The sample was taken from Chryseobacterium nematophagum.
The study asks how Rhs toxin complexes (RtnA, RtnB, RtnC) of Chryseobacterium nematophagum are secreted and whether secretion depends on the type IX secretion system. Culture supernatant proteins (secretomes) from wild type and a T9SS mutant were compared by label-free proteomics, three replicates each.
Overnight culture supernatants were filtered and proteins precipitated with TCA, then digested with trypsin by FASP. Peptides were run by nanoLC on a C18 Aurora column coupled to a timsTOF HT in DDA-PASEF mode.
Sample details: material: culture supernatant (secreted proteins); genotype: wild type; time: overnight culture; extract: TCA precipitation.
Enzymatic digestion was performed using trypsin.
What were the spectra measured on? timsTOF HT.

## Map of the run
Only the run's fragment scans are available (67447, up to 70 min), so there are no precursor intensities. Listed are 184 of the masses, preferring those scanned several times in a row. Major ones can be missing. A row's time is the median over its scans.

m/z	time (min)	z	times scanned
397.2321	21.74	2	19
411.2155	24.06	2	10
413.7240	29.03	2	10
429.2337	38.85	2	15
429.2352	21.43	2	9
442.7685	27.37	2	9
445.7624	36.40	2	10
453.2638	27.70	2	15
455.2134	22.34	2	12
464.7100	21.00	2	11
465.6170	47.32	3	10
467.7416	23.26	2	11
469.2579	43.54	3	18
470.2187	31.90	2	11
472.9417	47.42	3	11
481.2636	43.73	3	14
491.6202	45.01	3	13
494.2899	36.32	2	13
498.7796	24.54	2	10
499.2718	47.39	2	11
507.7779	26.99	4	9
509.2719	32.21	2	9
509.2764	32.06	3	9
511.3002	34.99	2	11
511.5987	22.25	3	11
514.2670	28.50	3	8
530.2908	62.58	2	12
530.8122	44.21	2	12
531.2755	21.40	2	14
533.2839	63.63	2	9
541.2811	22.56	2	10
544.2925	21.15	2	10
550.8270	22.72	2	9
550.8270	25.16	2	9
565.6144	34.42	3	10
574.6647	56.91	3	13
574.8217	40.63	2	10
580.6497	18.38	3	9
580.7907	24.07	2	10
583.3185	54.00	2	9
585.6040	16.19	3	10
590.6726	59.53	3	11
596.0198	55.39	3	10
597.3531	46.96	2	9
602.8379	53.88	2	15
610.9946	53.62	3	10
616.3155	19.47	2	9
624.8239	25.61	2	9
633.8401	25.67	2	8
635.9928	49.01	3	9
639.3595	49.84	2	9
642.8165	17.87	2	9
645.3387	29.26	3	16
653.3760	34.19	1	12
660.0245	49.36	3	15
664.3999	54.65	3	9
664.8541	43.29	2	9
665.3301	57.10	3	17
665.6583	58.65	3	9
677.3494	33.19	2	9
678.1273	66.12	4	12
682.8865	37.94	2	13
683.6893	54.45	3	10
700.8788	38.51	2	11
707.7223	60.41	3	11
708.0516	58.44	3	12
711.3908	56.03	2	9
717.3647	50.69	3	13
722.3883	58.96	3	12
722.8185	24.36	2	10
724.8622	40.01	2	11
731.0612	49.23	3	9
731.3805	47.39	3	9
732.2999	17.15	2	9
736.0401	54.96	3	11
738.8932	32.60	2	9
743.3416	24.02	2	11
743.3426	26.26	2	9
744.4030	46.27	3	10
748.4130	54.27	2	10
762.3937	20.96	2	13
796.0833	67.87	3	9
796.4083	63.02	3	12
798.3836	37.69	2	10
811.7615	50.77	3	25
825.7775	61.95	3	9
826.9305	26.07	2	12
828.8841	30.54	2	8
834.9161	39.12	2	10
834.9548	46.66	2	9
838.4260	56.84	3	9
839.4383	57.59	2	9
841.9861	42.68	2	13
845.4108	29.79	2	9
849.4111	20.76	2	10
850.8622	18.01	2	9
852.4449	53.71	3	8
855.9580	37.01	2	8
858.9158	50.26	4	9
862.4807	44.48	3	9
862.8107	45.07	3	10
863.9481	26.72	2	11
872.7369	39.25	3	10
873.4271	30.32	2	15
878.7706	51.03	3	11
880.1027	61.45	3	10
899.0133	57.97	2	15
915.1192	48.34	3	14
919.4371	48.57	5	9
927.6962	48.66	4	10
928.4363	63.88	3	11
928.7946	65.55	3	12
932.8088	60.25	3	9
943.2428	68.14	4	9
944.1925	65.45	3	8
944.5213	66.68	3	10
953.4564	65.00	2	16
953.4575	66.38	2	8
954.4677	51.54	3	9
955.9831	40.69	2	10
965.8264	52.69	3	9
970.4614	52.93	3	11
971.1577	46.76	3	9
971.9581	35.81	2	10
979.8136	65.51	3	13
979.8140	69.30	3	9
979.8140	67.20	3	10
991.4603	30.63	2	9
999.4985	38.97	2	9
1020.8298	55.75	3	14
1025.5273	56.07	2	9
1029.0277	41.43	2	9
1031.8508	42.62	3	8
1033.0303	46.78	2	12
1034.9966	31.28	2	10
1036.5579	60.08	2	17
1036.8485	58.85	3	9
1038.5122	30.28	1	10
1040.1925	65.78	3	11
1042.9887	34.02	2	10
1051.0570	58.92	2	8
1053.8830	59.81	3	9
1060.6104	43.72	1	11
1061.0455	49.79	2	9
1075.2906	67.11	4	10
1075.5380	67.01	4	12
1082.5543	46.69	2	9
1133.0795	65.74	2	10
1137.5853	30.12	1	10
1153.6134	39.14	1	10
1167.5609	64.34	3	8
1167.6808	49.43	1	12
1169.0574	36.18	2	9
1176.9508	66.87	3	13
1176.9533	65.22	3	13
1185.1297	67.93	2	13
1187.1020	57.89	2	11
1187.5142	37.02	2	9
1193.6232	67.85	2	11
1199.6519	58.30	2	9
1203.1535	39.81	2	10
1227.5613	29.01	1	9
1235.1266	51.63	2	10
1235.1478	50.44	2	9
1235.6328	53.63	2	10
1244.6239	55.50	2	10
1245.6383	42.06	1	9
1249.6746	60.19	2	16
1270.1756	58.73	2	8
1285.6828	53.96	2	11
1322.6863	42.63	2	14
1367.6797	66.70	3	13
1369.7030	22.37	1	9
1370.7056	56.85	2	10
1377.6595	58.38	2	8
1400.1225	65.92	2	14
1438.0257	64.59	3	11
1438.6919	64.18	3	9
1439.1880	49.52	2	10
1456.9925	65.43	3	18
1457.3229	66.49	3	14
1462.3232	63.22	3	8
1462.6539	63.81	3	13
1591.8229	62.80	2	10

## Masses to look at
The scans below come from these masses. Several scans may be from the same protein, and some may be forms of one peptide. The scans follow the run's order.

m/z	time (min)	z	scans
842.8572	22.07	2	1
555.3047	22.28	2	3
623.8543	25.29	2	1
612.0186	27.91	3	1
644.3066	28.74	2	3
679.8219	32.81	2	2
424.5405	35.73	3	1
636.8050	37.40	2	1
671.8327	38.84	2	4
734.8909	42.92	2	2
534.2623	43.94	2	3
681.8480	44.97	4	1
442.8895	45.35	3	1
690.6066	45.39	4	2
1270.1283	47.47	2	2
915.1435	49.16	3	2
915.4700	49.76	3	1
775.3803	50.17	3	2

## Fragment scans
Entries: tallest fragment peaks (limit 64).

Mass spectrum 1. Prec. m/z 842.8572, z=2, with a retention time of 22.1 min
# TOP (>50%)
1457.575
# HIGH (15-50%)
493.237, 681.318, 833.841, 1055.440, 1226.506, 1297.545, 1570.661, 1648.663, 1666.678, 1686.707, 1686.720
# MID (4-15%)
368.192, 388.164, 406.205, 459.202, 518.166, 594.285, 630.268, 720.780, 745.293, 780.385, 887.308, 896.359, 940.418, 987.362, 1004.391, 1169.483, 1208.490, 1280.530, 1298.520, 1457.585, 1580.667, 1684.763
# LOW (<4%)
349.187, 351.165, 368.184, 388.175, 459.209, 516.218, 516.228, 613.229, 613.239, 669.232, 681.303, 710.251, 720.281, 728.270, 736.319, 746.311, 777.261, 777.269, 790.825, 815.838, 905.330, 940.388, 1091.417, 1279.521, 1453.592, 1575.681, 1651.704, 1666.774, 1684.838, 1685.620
Best candidate: NLC(cam)AGNDC(cam)VSTSGSSR (secure)
From: T9SS C-terminal target domain-containing protein (D1632_13800, A0A3M7L7E8)
Peak identities: 1457.575 = y14; 681.318 = y7; 1226.506 = y12; 1297.545 = y13; 493.237 = y5; 833.841 = precursor-H2O++; 1570.661 = y15; 1055.440 = y10; 940.418 = y9; 388.164 = b3; 594.285 = y6; 780.385 = y8; 459.202 = b4; 1169.483 = y11; 720.780 = y14-NH3++; 406.205 = y4; 1004.391 = b9; 745.293 = b7; 987.362 = b9-NH3; 1208.490 = y12-H2O; 630.268 = b6; 887.308 = b8-H2O; 1280.530 = y13-NH3; 516.228 = b5; 905.330 = b8; 1091.417 = b10; 728.270 = b7-NH3; 720.281 = y14-H2O++; 613.239 = b6-NH3; 349.187 = y3

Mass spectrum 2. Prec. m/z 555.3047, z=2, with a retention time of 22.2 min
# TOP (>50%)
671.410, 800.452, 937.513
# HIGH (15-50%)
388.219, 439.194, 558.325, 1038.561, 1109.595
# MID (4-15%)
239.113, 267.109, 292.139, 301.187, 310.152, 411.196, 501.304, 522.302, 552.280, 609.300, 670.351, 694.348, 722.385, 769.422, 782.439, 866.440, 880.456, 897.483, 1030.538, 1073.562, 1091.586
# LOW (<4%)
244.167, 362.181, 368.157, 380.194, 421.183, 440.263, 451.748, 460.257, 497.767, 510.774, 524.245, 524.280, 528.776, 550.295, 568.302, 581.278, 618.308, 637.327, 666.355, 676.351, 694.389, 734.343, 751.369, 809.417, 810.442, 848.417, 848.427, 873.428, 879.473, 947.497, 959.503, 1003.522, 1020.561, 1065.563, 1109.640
Best candidate: ATHEIGISGPK (secure)
From: T9SS C-terminal target domain-containing protein (D1632_13800, A0A3M7L7E8)
Peak identities: 937.513 = y9; 800.452 = y8; 671.410 = y7; 558.325 = y6; 1109.595 = precursor; 1038.561 = y10; 388.219 = y4; 439.194 = b4; 782.439 = y8-H2O; 609.300 = b6; 301.187 = y3; 310.152 = b3; 267.109 = internal HE; 722.385 = b7; 552.280 = b5; 292.139 = b3-H2O; 239.113 = internal TH; 501.304 = y5; 866.440 = b9; 524.280 = a5; 368.157 = internal THE; 809.417 = b8; 694.389 = a7; 244.167 = y2; 362.181 = internal HEI-H2O; 380.194 = internal HEI; 510.774 = y10-H2O++; 421.183 = b4-H2O; 460.257 = y9-H2O++; 848.427 = b9-H2O

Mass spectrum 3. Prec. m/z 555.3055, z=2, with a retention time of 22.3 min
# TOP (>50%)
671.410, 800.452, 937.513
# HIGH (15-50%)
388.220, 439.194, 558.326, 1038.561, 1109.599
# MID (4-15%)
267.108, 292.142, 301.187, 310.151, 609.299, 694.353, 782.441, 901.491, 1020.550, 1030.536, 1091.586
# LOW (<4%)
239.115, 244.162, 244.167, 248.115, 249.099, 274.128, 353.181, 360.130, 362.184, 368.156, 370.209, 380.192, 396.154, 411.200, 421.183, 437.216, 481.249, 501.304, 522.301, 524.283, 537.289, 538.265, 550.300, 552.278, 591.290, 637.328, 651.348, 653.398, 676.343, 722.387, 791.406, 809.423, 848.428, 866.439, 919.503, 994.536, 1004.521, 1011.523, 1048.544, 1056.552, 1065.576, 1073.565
Same precursor as scan 2 and at about the same time. Recurring here: scan 2's y3, y4, y5, y6, y7, y8, y9 and y10.
Best candidate: ATHEIGISGPK (secure)
From: T9SS C-terminal target domain-containing protein (D1632_13800, A0A3M7L7E8)
Peak identities: 937.513 = y9; 800.452 = y8; 671.410 = y7; 1109.599 = precursor; 558.326 = y6; 1038.561 = y10; 439.194 = b4; 388.220 = y4; 310.151 = b3; 301.187 = y3; 782.441 = y8-H2O; 609.299 = b6; 267.108 = internal HE; 1020.550 = y10-H2O; 292.142 = b3-H2O; 501.304 = y5; 919.503 = y9-H2O; 722.387 = b7; 552.278 = b5; 411.200 = a4; 368.156 = internal THE; 809.423 = b8; 421.183 = b4-H2O; 380.192 = internal HEI; 866.439 = b9; 848.428 = b9-H2O; 653.398 = y7-H2O; 437.216 = internal HEIG; 524.283 = a5; 362.184 = internal HEI-H2O; 370.209 = y4-H2O; 239.115 = internal TH; 244.167 = y2; 249.099 = internal HE-H2O; 591.290 = b6-H2O; 791.406 = b8-H2O

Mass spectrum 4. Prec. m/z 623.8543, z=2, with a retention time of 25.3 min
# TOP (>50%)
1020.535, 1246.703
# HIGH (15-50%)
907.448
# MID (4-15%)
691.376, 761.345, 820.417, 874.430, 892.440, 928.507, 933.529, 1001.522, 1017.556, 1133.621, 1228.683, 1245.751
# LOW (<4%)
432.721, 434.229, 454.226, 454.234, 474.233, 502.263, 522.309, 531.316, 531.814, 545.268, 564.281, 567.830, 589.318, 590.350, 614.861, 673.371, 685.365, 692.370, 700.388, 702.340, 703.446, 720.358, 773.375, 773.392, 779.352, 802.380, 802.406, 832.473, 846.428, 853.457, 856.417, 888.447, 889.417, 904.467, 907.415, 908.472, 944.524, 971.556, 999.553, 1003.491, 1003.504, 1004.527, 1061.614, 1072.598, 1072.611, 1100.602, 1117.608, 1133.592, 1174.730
Best candidate: LILSETRDATK (secure)
From: T9SS C-terminal target domain-containing protein (D1632_13800, A0A3M7L7E8)
Peak identities: 1246.703 = precursor; 1020.535 = y9; 907.448 = y8; 1133.621 = y10; 820.417 = y7; 691.376 = y6; 928.507 = b8; 999.553 = b9; 1100.602 = b10; 454.226 = y8++; 802.406 = y7-H2O; 474.233 = internal SETR; 1072.598 = a10; 971.556 = a9; 673.371 = y6-H2O; 1003.504 = y9-NH3; 434.229 = y4; 614.861 = precursor-H2O++; 502.263 = y9-NH3++

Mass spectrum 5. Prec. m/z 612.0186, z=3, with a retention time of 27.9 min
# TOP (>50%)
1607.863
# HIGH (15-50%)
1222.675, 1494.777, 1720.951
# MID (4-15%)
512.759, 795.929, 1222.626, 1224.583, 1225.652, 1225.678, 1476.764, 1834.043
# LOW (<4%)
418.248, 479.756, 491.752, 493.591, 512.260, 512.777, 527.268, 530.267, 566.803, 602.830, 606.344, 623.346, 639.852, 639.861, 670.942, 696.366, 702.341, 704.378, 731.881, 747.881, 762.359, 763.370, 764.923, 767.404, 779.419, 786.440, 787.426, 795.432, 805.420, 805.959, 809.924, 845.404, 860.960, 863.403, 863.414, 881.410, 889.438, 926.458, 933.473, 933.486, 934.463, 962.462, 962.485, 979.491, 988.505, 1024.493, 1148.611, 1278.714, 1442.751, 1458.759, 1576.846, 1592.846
Against scan 4, the neutral mass is about 587.34 Da heavier. Shifted by that mass, divided by the ion's charge: that scan's y6 to 1278.714 (y12 here), y8 to 1494.777 (y14 here), y8++ to 747.881 (y14++ here), y9 to 1607.863 (y15 here), y10 to 1720.951 (y16 here).
Best candidate: LILSETRDATKTAVSTK (probable)
From: T9SS C-terminal target domain-containing protein (D1632_13800, A0A3M7L7E8)
Peak identities: 1607.863 = y15; 1494.777 = y14; 1720.951 = y16; 1476.764 = y14-H2O; 795.929 = y15-NH3++; 1278.714 = y12; 795.432 = y15-H2O++; 704.378 = y13++; 639.852 = y12++; 606.344 = y6; 747.881 = y14++; 418.248 = y8++; 860.960 = y16++

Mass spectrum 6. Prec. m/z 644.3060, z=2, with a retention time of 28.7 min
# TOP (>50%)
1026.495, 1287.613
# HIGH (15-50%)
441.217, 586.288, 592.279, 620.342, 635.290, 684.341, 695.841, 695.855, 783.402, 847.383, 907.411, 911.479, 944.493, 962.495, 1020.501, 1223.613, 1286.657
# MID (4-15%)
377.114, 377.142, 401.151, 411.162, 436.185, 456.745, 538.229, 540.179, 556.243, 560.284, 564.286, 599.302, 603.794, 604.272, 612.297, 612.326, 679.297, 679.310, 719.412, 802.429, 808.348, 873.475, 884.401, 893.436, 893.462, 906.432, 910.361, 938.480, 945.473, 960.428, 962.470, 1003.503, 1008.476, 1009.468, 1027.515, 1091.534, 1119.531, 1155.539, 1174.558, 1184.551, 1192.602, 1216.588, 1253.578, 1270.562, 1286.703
Best candidate: NFDQVKDFM(ox)K (secure)
From: Thiol-activated cytolysin (D1632_06860, A0A3M7LD21)
Peak identities: 1026.495 = y8; 620.342 = y5-CH4SO; 962.495 = y8-CH4SO; 684.341 = y5; 441.217 = y3; 847.383 = b7; 911.479 = y7; 783.402 = y6; 635.290 = precursor-H2O++; 893.462 = y7-H2O; 556.243 = y4; 719.412 = y6-CH4SO; 1009.468 = y8-NH3; 377.142 = b3; 1155.539 = y9-H2O; 604.272 = b5; 538.229 = y4-H2O; 1008.476 = y8-H2O

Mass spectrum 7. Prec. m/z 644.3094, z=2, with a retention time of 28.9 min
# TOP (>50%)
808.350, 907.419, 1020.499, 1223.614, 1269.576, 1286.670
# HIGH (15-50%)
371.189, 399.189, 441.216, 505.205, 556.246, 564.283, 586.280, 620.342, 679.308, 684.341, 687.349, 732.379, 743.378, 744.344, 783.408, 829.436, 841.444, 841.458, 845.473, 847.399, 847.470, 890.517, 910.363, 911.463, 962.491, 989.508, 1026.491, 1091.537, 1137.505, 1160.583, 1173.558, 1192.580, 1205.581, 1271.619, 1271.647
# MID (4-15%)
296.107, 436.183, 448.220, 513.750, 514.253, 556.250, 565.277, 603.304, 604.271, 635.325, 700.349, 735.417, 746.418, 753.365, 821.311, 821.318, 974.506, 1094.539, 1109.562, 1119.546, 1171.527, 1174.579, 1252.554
Same precursor as scan 6 and at about the same time. Shared peaks include that scan's b5, b7, y3, y4, y5, y6, y7 and y8.
Best candidate: NFDQVKDFM(ox)K (secure)
From: Thiol-activated cytolysin (D1632_06860, A0A3M7LD21)
Peak identities: 684.341 = y5; 1026.491 = y8; 1173.558 = y9; 962.491 = y8-CH4SO; 783.408 = y6; 847.399 = b7; 556.246 = y4; 620.342 = y5-CH4SO; 505.205 = b4; 911.463 = y7; 847.470 = y7-CH4SO; 732.379 = b6; 441.216 = y3; 514.253 = y8++ 13C; 1109.562 = y9-CH4SO; 513.750 = y8++; 604.271 = b5

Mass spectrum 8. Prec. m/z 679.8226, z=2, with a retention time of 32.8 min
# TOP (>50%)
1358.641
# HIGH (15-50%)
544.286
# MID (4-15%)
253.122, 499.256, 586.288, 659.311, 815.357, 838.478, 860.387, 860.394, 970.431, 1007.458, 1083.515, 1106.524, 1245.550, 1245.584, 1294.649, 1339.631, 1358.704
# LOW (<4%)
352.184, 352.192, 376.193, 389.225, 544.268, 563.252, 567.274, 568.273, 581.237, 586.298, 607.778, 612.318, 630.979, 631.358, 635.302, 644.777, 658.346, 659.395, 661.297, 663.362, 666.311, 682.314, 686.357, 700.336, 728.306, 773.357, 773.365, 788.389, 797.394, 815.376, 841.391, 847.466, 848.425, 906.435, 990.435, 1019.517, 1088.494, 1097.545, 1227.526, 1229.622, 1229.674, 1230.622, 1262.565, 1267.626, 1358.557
Best candidate: M(ox)KIELFDM(ox)SGR (probable)
From: T9SS C-terminal target domain-containing protein (D1632_13800, A0A3M7L7E8)
Peak identities: 1358.641 = precursor; 1083.515 = y9; 970.431 = y8; 728.306 = y6; 389.225 = b3; 841.391 = y7; 581.237 = y5; 906.435 = y8-CH4SO; 631.358 = b5; 1019.517 = y9-CH4SO

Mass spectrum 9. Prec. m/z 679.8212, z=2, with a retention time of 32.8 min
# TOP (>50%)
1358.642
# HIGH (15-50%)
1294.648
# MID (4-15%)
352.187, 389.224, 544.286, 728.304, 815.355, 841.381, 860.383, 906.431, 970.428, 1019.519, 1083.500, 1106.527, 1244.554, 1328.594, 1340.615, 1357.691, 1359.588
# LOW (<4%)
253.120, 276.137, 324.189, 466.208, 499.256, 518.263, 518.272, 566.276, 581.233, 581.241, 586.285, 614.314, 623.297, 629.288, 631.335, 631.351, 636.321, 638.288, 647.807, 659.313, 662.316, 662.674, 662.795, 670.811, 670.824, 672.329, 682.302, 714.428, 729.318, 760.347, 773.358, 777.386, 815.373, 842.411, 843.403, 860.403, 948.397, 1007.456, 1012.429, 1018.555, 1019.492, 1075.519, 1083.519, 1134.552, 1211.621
Same precursor as scan 8 and at about the same time. The peaks in common include that scan's b3, b5, y5, y6, y7, y8 and y9.
Best candidate: M(ox)KIELFDM(ox)SGR (probable)
From: T9SS C-terminal target domain-containing protein (D1632_13800, A0A3M7L7E8)
Peak identities: 1358.642 = precursor; 970.428 = y8; 841.381 = y7; 1019.519 = y9-CH4SO; 728.304 = y6; 906.431 = y8-CH4SO; 389.224 = b3; 1083.519 = y9; 276.137 = b2; 777.386 = y7-CH4SO; 631.351 = b5; 1211.621 = y10; 670.824 = precursor-H2O++; 581.233 = y5; 518.263 = b4; 614.314 = b5-NH3; 466.208 = y4

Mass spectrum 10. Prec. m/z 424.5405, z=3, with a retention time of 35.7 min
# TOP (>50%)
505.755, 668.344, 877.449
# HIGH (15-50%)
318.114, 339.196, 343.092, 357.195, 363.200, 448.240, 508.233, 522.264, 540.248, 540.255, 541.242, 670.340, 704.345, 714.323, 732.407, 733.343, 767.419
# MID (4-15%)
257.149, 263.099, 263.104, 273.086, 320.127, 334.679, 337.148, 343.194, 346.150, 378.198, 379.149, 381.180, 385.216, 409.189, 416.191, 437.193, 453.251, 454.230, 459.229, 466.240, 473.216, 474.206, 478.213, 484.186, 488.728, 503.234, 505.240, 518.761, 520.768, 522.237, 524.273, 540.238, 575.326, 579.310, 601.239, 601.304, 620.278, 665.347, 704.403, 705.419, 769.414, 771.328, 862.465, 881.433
Against scan 6, the neutral mass is about 16.00 Da lighter. Moved by the same mass: scan 6's y4 to 540.248, y5 to 668.344, y6 to 767.419.
Best candidate: NFDQVKDFMK (secure)
From: Thiol-activated cytolysin (D1632_06860, A0A3M7LD21)
Peak identities: 877.449 = y7-H2O; 505.755 = y8++; 668.344 = y5; 767.419 = y6; 540.248 = y4; 448.240 = y7++; 522.237 = y4-H2O; 488.728 = b8-H2O++; 334.679 = y5++

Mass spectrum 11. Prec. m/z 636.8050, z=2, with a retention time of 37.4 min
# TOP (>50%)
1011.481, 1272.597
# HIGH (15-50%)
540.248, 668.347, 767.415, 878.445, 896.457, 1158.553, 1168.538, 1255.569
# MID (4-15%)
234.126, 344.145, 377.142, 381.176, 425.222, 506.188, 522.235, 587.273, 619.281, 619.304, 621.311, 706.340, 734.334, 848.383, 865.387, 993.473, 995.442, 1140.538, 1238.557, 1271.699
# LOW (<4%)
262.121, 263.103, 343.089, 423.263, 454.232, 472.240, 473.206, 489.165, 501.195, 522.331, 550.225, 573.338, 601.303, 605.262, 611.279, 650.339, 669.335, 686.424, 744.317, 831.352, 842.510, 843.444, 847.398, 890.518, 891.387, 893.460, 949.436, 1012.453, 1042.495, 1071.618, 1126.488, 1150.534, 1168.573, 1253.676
Compared with scan 10, this peptide measures about 1.00 Da heavier. Recurring here: that scan's y4, y5 and y6.
Best candidate: NFDQ(deam)VKDFMK (secure)
From: Thiol-activated cytolysin (D1632_06860, A0A3M7LD21)
Peak identities: 1272.597 = precursor; 1011.481 = y8; 1158.553 = y9; 767.415 = y6; 896.457 = y7; 668.347 = y5; 878.445 = y7-H2O; 540.248 = y4; 848.383 = b7; 506.188 = b4; 425.222 = y3; 995.442 = b8; 522.235 = y4-H2O; 993.473 = y8-H2O; 377.142 = b3; 1140.538 = y9-H2O; 344.145 = internal DQ(deam)V; 234.126 = a2; 605.262 = b5; 650.339 = y5-H2O; 263.103 = internal FD; 831.352 = b7-NH3; 489.165 = b4-NH3; 262.121 = b2; 472.240 = internal DQ(deam)VK; 1126.488 = b9

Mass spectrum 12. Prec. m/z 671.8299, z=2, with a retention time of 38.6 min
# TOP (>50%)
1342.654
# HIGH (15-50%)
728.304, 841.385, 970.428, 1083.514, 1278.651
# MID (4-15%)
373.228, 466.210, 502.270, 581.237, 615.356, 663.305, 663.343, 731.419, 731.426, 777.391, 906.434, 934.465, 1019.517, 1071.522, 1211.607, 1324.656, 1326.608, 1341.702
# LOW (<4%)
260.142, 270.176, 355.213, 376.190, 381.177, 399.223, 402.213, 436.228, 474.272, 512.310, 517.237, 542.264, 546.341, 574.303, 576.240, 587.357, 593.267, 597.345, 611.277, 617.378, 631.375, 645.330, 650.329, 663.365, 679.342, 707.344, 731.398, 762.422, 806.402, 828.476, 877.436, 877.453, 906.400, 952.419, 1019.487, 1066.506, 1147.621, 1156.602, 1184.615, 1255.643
Compared with scan 9, this peptide measures about 15.98 Da lighter. Shared peaks include that scan's y4, y5, y6, y7, y8, y9 and y10. Moved by the same mass: that scan's b4 to 502.270, b5 to 615.356.
Best candidate: MKIELFDM(ox)SGR (secure)
From: T9SS C-terminal target domain-containing protein (D1632_13800, A0A3M7L7E8)
Peak identities: 1342.654 = precursor; 1083.514 = y9; 970.428 = y8; 728.304 = y6; 841.385 = y7; 1211.607 = y10; 906.434 = y8-CH4SO; 373.228 = b3; 1019.517 = y9-CH4SO; 663.305 = precursor-NH3++; 777.391 = y7-CH4SO; 502.270 = b4; 581.237 = y5; 615.356 = b5; 466.210 = y4; 260.142 = b2; 517.237 = y5-CH4SO; 587.357 = a5; 762.422 = b6; 952.419 = y8-H2O; 402.213 = y4-CH4SO; 542.264 = y9++; 474.272 = a4; 877.453 = b7; 376.190 = internal LFD; 355.213 = b3-H2O; 597.345 = b5-H2O

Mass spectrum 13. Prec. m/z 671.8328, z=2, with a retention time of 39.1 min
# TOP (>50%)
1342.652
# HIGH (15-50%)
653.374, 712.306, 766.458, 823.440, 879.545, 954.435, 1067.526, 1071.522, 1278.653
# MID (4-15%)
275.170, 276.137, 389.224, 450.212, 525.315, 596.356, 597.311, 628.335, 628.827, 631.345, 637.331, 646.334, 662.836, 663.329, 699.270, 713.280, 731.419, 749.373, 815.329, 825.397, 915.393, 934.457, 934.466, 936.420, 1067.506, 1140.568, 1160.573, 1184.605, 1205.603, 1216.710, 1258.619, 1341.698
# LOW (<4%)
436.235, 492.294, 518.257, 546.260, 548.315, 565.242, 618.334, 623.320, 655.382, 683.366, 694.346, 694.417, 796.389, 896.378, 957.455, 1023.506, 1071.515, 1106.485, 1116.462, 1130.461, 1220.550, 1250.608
Compared with scan 9, this peptide measures about 15.98 Da lighter. The peaks in common include that scan's b2, b3, b4 and b5. Moved by the same mass: that scan's y7 to 825.397, y8 to 954.435, y9 to 1067.526.
Best candidate: M(ox)KIELFDMSGR (secure)
From: T9SS C-terminal target domain-containing protein (D1632_13800, A0A3M7L7E8)
Peak identities: 1342.652 = precursor; 954.435 = y8; 1067.526 = y9; 712.306 = y6; 825.397 = y7; 389.224 = b3; 662.836 = precursor-H2O++; 450.212 = y4; 631.345 = b5; 276.137 = b2; 936.420 = y8-H2O; 518.257 = b4; 565.242 = y5

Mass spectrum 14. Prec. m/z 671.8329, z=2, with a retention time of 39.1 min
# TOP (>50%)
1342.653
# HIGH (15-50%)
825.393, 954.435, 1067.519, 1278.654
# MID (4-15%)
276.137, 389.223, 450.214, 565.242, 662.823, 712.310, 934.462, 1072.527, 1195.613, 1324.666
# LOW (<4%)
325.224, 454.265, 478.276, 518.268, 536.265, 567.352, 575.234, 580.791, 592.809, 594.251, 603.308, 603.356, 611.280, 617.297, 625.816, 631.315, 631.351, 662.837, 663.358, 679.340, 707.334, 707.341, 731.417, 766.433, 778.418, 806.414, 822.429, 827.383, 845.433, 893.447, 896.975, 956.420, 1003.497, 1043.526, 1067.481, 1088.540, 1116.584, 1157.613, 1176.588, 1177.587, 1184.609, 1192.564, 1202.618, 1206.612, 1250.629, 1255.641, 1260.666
Same precursor as scan 13 and at about the same time. Shared peaks include scan 13's b4, b5, y4, y5, y6, y7, y8 and y9.
Best candidate: M(ox)KIELFDMSGR (secure)
From: T9SS C-terminal target domain-containing protein (D1632_13800, A0A3M7L7E8)
Peak identities: 1342.653 = precursor; 954.435 = y8; 1067.519 = y9; 825.393 = y7; 389.223 = b3; 712.310 = y6; 450.214 = y4; 1195.613 = y10; 565.242 = y5; 662.823 = precursor-H2O++; 276.137 = b2; 631.351 = b5; 518.268 = b4; 778.418 = b6; 325.224 = b3-CH4SO; 893.447 = b7; 603.356 = a5; 454.265 = b4-CH4SO; 567.352 = b5-CH4SO

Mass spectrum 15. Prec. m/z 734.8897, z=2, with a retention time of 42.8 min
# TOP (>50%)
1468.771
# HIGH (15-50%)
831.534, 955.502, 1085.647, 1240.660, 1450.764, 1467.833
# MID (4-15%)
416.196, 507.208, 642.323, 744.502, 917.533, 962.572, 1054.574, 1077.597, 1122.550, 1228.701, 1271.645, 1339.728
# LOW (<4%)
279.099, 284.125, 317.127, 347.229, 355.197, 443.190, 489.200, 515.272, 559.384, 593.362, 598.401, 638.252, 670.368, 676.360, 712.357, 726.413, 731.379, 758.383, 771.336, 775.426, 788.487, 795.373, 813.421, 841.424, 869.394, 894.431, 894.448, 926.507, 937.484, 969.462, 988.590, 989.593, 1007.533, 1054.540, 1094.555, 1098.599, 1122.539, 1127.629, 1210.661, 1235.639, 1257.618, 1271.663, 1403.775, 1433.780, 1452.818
Best candidate: unidentified

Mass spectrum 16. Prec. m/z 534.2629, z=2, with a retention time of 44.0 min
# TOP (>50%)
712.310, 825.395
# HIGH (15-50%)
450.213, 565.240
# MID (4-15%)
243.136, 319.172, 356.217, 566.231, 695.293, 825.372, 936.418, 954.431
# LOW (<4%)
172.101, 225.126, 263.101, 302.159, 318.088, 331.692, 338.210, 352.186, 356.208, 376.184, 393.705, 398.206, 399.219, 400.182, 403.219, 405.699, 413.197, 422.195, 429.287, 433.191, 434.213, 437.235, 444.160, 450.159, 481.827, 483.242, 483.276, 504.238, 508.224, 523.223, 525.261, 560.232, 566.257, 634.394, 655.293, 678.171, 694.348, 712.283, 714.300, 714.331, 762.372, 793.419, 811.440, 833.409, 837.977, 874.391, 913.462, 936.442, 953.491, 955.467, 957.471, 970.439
Relative to scan 13, the neutral mass is about 275.14 Da lighter. The peaks in common include that scan's y4, y5, y6, y7 and y8.
Best candidate: IELFDMSGR (secure)
From: T9SS C-terminal target domain-containing protein (D1632_13800, A0A3M7L7E8)
Peak identities: 825.395 = y7; 712.310 = y6; 565.240 = y5; 450.213 = y4; 954.431 = y8; 936.418 = y8-H2O; 243.136 = b2; 319.172 = y3; 695.293 = y6-NH3; 356.217 = b3; 263.101 = internal FD; 376.184 = internal LFD; 338.210 = b3-H2O; 525.261 = precursor-H2O++; 413.197 = y7++; 433.191 = y4-NH3; 225.126 = b2-H2O

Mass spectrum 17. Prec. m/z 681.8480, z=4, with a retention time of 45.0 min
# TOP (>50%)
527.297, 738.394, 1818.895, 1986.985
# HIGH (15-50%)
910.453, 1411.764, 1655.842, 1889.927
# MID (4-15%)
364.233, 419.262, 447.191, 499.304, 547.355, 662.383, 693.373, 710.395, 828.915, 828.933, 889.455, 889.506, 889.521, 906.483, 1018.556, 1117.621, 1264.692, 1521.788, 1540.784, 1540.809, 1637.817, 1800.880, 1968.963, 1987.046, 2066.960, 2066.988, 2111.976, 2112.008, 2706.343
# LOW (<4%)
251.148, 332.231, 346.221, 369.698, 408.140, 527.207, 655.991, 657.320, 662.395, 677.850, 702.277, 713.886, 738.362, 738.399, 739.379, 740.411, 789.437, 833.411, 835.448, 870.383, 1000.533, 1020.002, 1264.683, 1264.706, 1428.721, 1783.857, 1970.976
Best candidate: HIIYPNPAYDEFFVENIDKSKGK (secure)
From: T9SS C-terminal target domain-containing protein (D1632_13800, A0A3M7L7E8)
Peak identities: 1986.985 = y17; 738.394 = b6; 527.297 = b4; 1818.895 = y15; 1655.842 = y14; 1411.764 = y12; 1889.927 = y16; 1264.692 = y11; 1117.621 = y10; 1018.556 = y9; 547.355 = y5; 364.233 = b3; 1540.809 = y13; 662.383 = y6; 499.304 = a4; 1637.817 = y14-H2O; 447.191 = internal PAYD; 1800.880 = y15-H2O; 889.455 = b8-NH3; 906.483 = b8; 1968.963 = y17-H2O; 419.262 = y4; 889.506 = y8; 710.395 = a6; 346.221 = b3-H2O; 408.140 = internal YDE; 369.698 = b6++; 835.448 = b7; 251.148 = b2; 1000.533 = y9-H2O; 332.231 = y3; 657.320 = b11++

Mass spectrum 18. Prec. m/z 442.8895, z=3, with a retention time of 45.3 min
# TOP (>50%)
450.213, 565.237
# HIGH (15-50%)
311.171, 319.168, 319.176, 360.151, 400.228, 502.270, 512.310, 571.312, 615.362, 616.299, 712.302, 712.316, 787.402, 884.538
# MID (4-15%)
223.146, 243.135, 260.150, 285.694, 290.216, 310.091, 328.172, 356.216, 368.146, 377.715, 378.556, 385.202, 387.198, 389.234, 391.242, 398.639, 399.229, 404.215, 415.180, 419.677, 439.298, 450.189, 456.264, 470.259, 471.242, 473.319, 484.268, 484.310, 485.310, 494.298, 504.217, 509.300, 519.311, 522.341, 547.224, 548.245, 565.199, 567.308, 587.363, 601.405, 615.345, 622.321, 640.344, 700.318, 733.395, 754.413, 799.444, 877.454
Compared with scan 12, this peptide measures about 16.00 Da lighter. Recurring here: scan 12's b4, b5 and b7. Shifted by that mass: scan 12's y4 to 450.213, y5 to 565.237, y6 to 712.302.
Best candidate: MKIELFDMSGR (secure)
From: T9SS C-terminal target domain-containing protein (D1632_13800, A0A3M7L7E8)
Peak identities: 565.237 = y5; 450.213 = y4; 319.176 = y3; 712.302 = y6; 502.270 = b4; 356.216 = internal IEL; 877.454 = b7; 615.345 = b5; 484.310 = internal KIEL; 547.224 = y5-H2O; 587.363 = a5; 484.268 = b4-H2O

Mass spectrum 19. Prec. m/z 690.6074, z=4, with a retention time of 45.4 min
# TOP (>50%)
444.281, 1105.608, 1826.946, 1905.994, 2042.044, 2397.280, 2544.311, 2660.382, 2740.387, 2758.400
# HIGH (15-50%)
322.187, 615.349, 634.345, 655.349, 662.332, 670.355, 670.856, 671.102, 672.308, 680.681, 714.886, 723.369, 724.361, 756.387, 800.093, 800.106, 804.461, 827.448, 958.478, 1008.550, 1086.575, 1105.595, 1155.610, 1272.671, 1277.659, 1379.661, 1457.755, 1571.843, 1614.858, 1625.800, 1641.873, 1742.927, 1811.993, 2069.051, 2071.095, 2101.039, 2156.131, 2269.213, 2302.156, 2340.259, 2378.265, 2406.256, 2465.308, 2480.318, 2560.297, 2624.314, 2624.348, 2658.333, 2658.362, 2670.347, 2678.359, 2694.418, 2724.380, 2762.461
Best candidate: TNM(ox)GAIIHYTAINTHPGFFNVPVTK (secure)
From: Thiol-activated cytolysin (D1632_06860, A0A3M7LD21)
Peak identities: 2544.311 = y23; 1105.608 = y10; 2397.280 = y22; 444.281 = y4; 1905.994 = y17; 2658.362 = y24; 1742.927 = y16; 2156.131 = y19; 2269.213 = y20; 2480.318 = y23-CH4SO; 1641.873 = y15; 662.332 = internal PGFFNV; 2340.259 = y21; 1457.755 = y13; 804.461 = y7; 1272.671 = y23++; 1008.550 = y9

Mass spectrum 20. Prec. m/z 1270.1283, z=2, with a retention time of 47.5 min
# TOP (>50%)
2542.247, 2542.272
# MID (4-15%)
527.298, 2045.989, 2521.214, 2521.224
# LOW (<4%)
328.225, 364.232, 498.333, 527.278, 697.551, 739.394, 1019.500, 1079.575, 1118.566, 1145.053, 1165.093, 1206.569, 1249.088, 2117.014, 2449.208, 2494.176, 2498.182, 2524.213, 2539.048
Compared with scan 17, the neutral mass is about 185.12 Da lighter. The peaks in common include that scan's b3 and b4. Moved by the same mass: scan 17's y11 to 1079.575 (y9 here).
Best candidate: HIIYPNPAYDEFFVENIDKSK (uncertain)
From: T9SS C-terminal target domain-containing protein (D1632_13800, A0A3M7L7E8), if the peptide is right
Peak identities: 527.298 = b4; 2045.989 = b17-NH3; 364.232 = b3; 1145.053 = y19++; 1079.575 = y9

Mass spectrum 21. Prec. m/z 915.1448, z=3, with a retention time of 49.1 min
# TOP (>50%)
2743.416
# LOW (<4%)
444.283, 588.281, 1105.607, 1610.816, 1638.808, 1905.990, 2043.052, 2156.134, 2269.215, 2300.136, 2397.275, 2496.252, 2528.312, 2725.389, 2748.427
Against scan 19, the neutral mass is about 15.99 Da lighter. Recurring here: that scan's y4, y10, y17, y19, y20 and y22. Shifted by that mass: scan 19's y23 to 2528.312.
Best candidate: TNMGAIIHYTAINTHPGFFNVPVTK (probable)
From: Thiol-activated cytolysin (D1632_06860, A0A3M7LD21)
Peak identities: 2743.416 = precursor; 1105.607 = y10; 1638.808 = b15; 2156.134 = y19; 2300.136 = b21; 2043.052 = y18; 2528.312 = y23; 2397.275 = y22; 2269.215 = y20; 444.283 = y4; 1905.990 = y17; 1610.816 = a15; 588.281 = b6; 2496.252 = b23

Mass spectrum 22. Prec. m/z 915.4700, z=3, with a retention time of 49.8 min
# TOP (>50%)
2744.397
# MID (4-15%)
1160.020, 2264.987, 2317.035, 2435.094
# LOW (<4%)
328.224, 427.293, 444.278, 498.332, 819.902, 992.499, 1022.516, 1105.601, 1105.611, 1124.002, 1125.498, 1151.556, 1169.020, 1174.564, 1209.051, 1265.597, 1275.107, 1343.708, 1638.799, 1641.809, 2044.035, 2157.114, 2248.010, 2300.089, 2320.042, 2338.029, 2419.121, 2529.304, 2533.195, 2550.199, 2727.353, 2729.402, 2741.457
Best candidate: TNMGAIIHYTAIN(deam)THPGFFNVPVTK (uncertain) or TNMGAIIHYTAINTHPGFFNVPVTK selected as M+1 (outside chance)
From: Thiol-activated cytolysin (D1632_06860, A0A3M7LD21), if the peptide is right
Peak identities (best match): 2744.397 = precursor; 2044.035 = y18; 1105.601 = y10; 2157.114 = y19; 1343.708 = y12; 2529.304 = y23; 1022.516 = y18++; 444.278 = y4

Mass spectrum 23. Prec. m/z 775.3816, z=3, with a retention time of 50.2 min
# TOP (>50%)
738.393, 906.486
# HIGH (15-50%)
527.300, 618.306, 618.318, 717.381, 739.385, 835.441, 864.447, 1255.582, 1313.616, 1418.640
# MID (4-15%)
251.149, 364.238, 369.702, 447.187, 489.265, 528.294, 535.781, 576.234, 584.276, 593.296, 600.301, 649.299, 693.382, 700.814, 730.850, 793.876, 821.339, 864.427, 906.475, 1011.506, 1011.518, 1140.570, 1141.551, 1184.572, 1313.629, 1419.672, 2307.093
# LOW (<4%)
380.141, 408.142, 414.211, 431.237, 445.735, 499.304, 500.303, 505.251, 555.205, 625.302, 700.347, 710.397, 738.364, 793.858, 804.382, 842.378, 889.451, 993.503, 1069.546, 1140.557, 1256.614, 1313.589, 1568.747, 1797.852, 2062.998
Relative to scan 17, the neutral mass is about 400.24 Da lighter. Recurring here: scan 17's b2, b3, b4, b6, b6++, b7 and b8. Moved by the same mass: scan 17's y8 to 489.265 (y4 here), y9 to 618.306 (y5 here), y10 to 717.381 (y6 here), y11 to 864.447 (y7 here), y12 to 1011.518 (y8 here).
Best candidate: HIIYPNPAYDEFFVENIDK (secure)
From: T9SS C-terminal target domain-containing protein (D1632_13800, A0A3M7L7E8)
Peak identities: 738.393 = b6; 906.486 = b8; 864.447 = y7; 717.381 = y6; 527.300 = b4; 1255.582 = y10; 1418.640 = y11; 618.306 = y5; 835.441 = b7; 1313.616 = b11; 1011.518 = y8; 447.187 = internal PAYD; 489.265 = y4; 793.876 = y13++; 369.702 = b6++; 730.850 = b12++; 700.814 = y11-H2O++; 576.234 = internal PAYDE; 364.238 = b3; 584.276 = b10-NH3++; 251.149 = b2; 1184.572 = b10; 600.301 = y5-H2O; 1069.546 = b9; 555.205 = internal YDEF; 408.142 = internal YDE; 804.382 = b13++; 710.397 = a6; 993.503 = y8-H2O; 1797.852 = y15; 2062.998 = b17; 700.347 = y6-NH3; 1568.747 = y13-H2O; 499.304 = a4; 1140.557 = y9; 889.451 = b8-NH3; 842.378 = y14-NH3++

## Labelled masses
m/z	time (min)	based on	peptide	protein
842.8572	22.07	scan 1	NLC(cam)AGNDC(cam)VSTSGSSR	T9SS C-terminal target domain-containing protein (A0A3M7L7E8)
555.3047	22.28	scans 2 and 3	ATHEIGISGPK	T9SS C-terminal target domain-containing protein (A0A3M7L7E8)
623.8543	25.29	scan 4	LILSETRDATK	T9SS C-terminal target domain-containing protein (A0A3M7L7E8)
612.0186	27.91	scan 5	LILSETRDATKTAVSTK	T9SS C-terminal target domain-containing protein (A0A3M7L7E8)
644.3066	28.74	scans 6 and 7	NFDQVKDFM(ox)K	Thiol-activated cytolysin (A0A3M7LD21)
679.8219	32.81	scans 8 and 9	M(ox)KIELFDM(ox)SGR	T9SS C-terminal target domain-containing protein (A0A3M7L7E8)
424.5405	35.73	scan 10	NFDQVKDFMK	Thiol-activated cytolysin (A0A3M7LD21)
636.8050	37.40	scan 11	NFDQ(deam)VKDFMK	Thiol-activated cytolysin (A0A3M7LD21)
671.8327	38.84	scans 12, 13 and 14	M(ox)KIELFDMSGR	T9SS C-terminal target domain-containing protein (A0A3M7L7E8)
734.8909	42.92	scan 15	no label	-
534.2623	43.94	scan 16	IELFDMSGR	T9SS C-terminal target domain-containing protein (A0A3M7L7E8)
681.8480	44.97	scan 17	HIIYPNPAYDEFFVENIDKSKGK	T9SS C-terminal target domain-containing protein (A0A3M7L7E8)
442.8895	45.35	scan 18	MKIELFDMSGR	T9SS C-terminal target domain-containing protein (A0A3M7L7E8)
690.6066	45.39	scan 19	TNM(ox)GAIIHYTAINTHPGFFNVPVTK	Thiol-activated cytolysin (A0A3M7LD21)
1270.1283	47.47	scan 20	HIIYPNPAYDEFFVENIDKSK (uncertain)	T9SS C-terminal target domain-containing protein (A0A3M7L7E8), if the peptide is right
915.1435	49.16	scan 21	TNMGAIIHYTAINTHPGFFNVPVTK	Thiol-activated cytolysin (A0A3M7LD21)
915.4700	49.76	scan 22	TNMGAIIHYTAIN(deam)THPGFFNVPVTK (only a guess)	Thiol-activated cytolysin (A0A3M7LD21), if the peptide is right
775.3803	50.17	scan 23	HIIYPNPAYDEFFVENIDK	T9SS C-terminal target domain-containing protein (A0A3M7L7E8)

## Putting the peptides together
- Scans 1, 2, 3, 4, 5, 8, 9, 12, 13, 14, 16, 17, 18 and 23: 8 peptides of T9SS C-terminal target domain-containing protein (D1632_13800, A0A3M7L7E8). These scans cover residues 298-313 and 346-407 of its 432 residues. Scan 20 may belong here too.
- Scans 6, 7, 10, 11, 19 and 21: 2 peptides of Thiol-activated cytolysin (D1632_06860, A0A3M7LD21). These scans cover residues 333-342 and 350-374 of its 537 residues. Scan 22 may belong here too.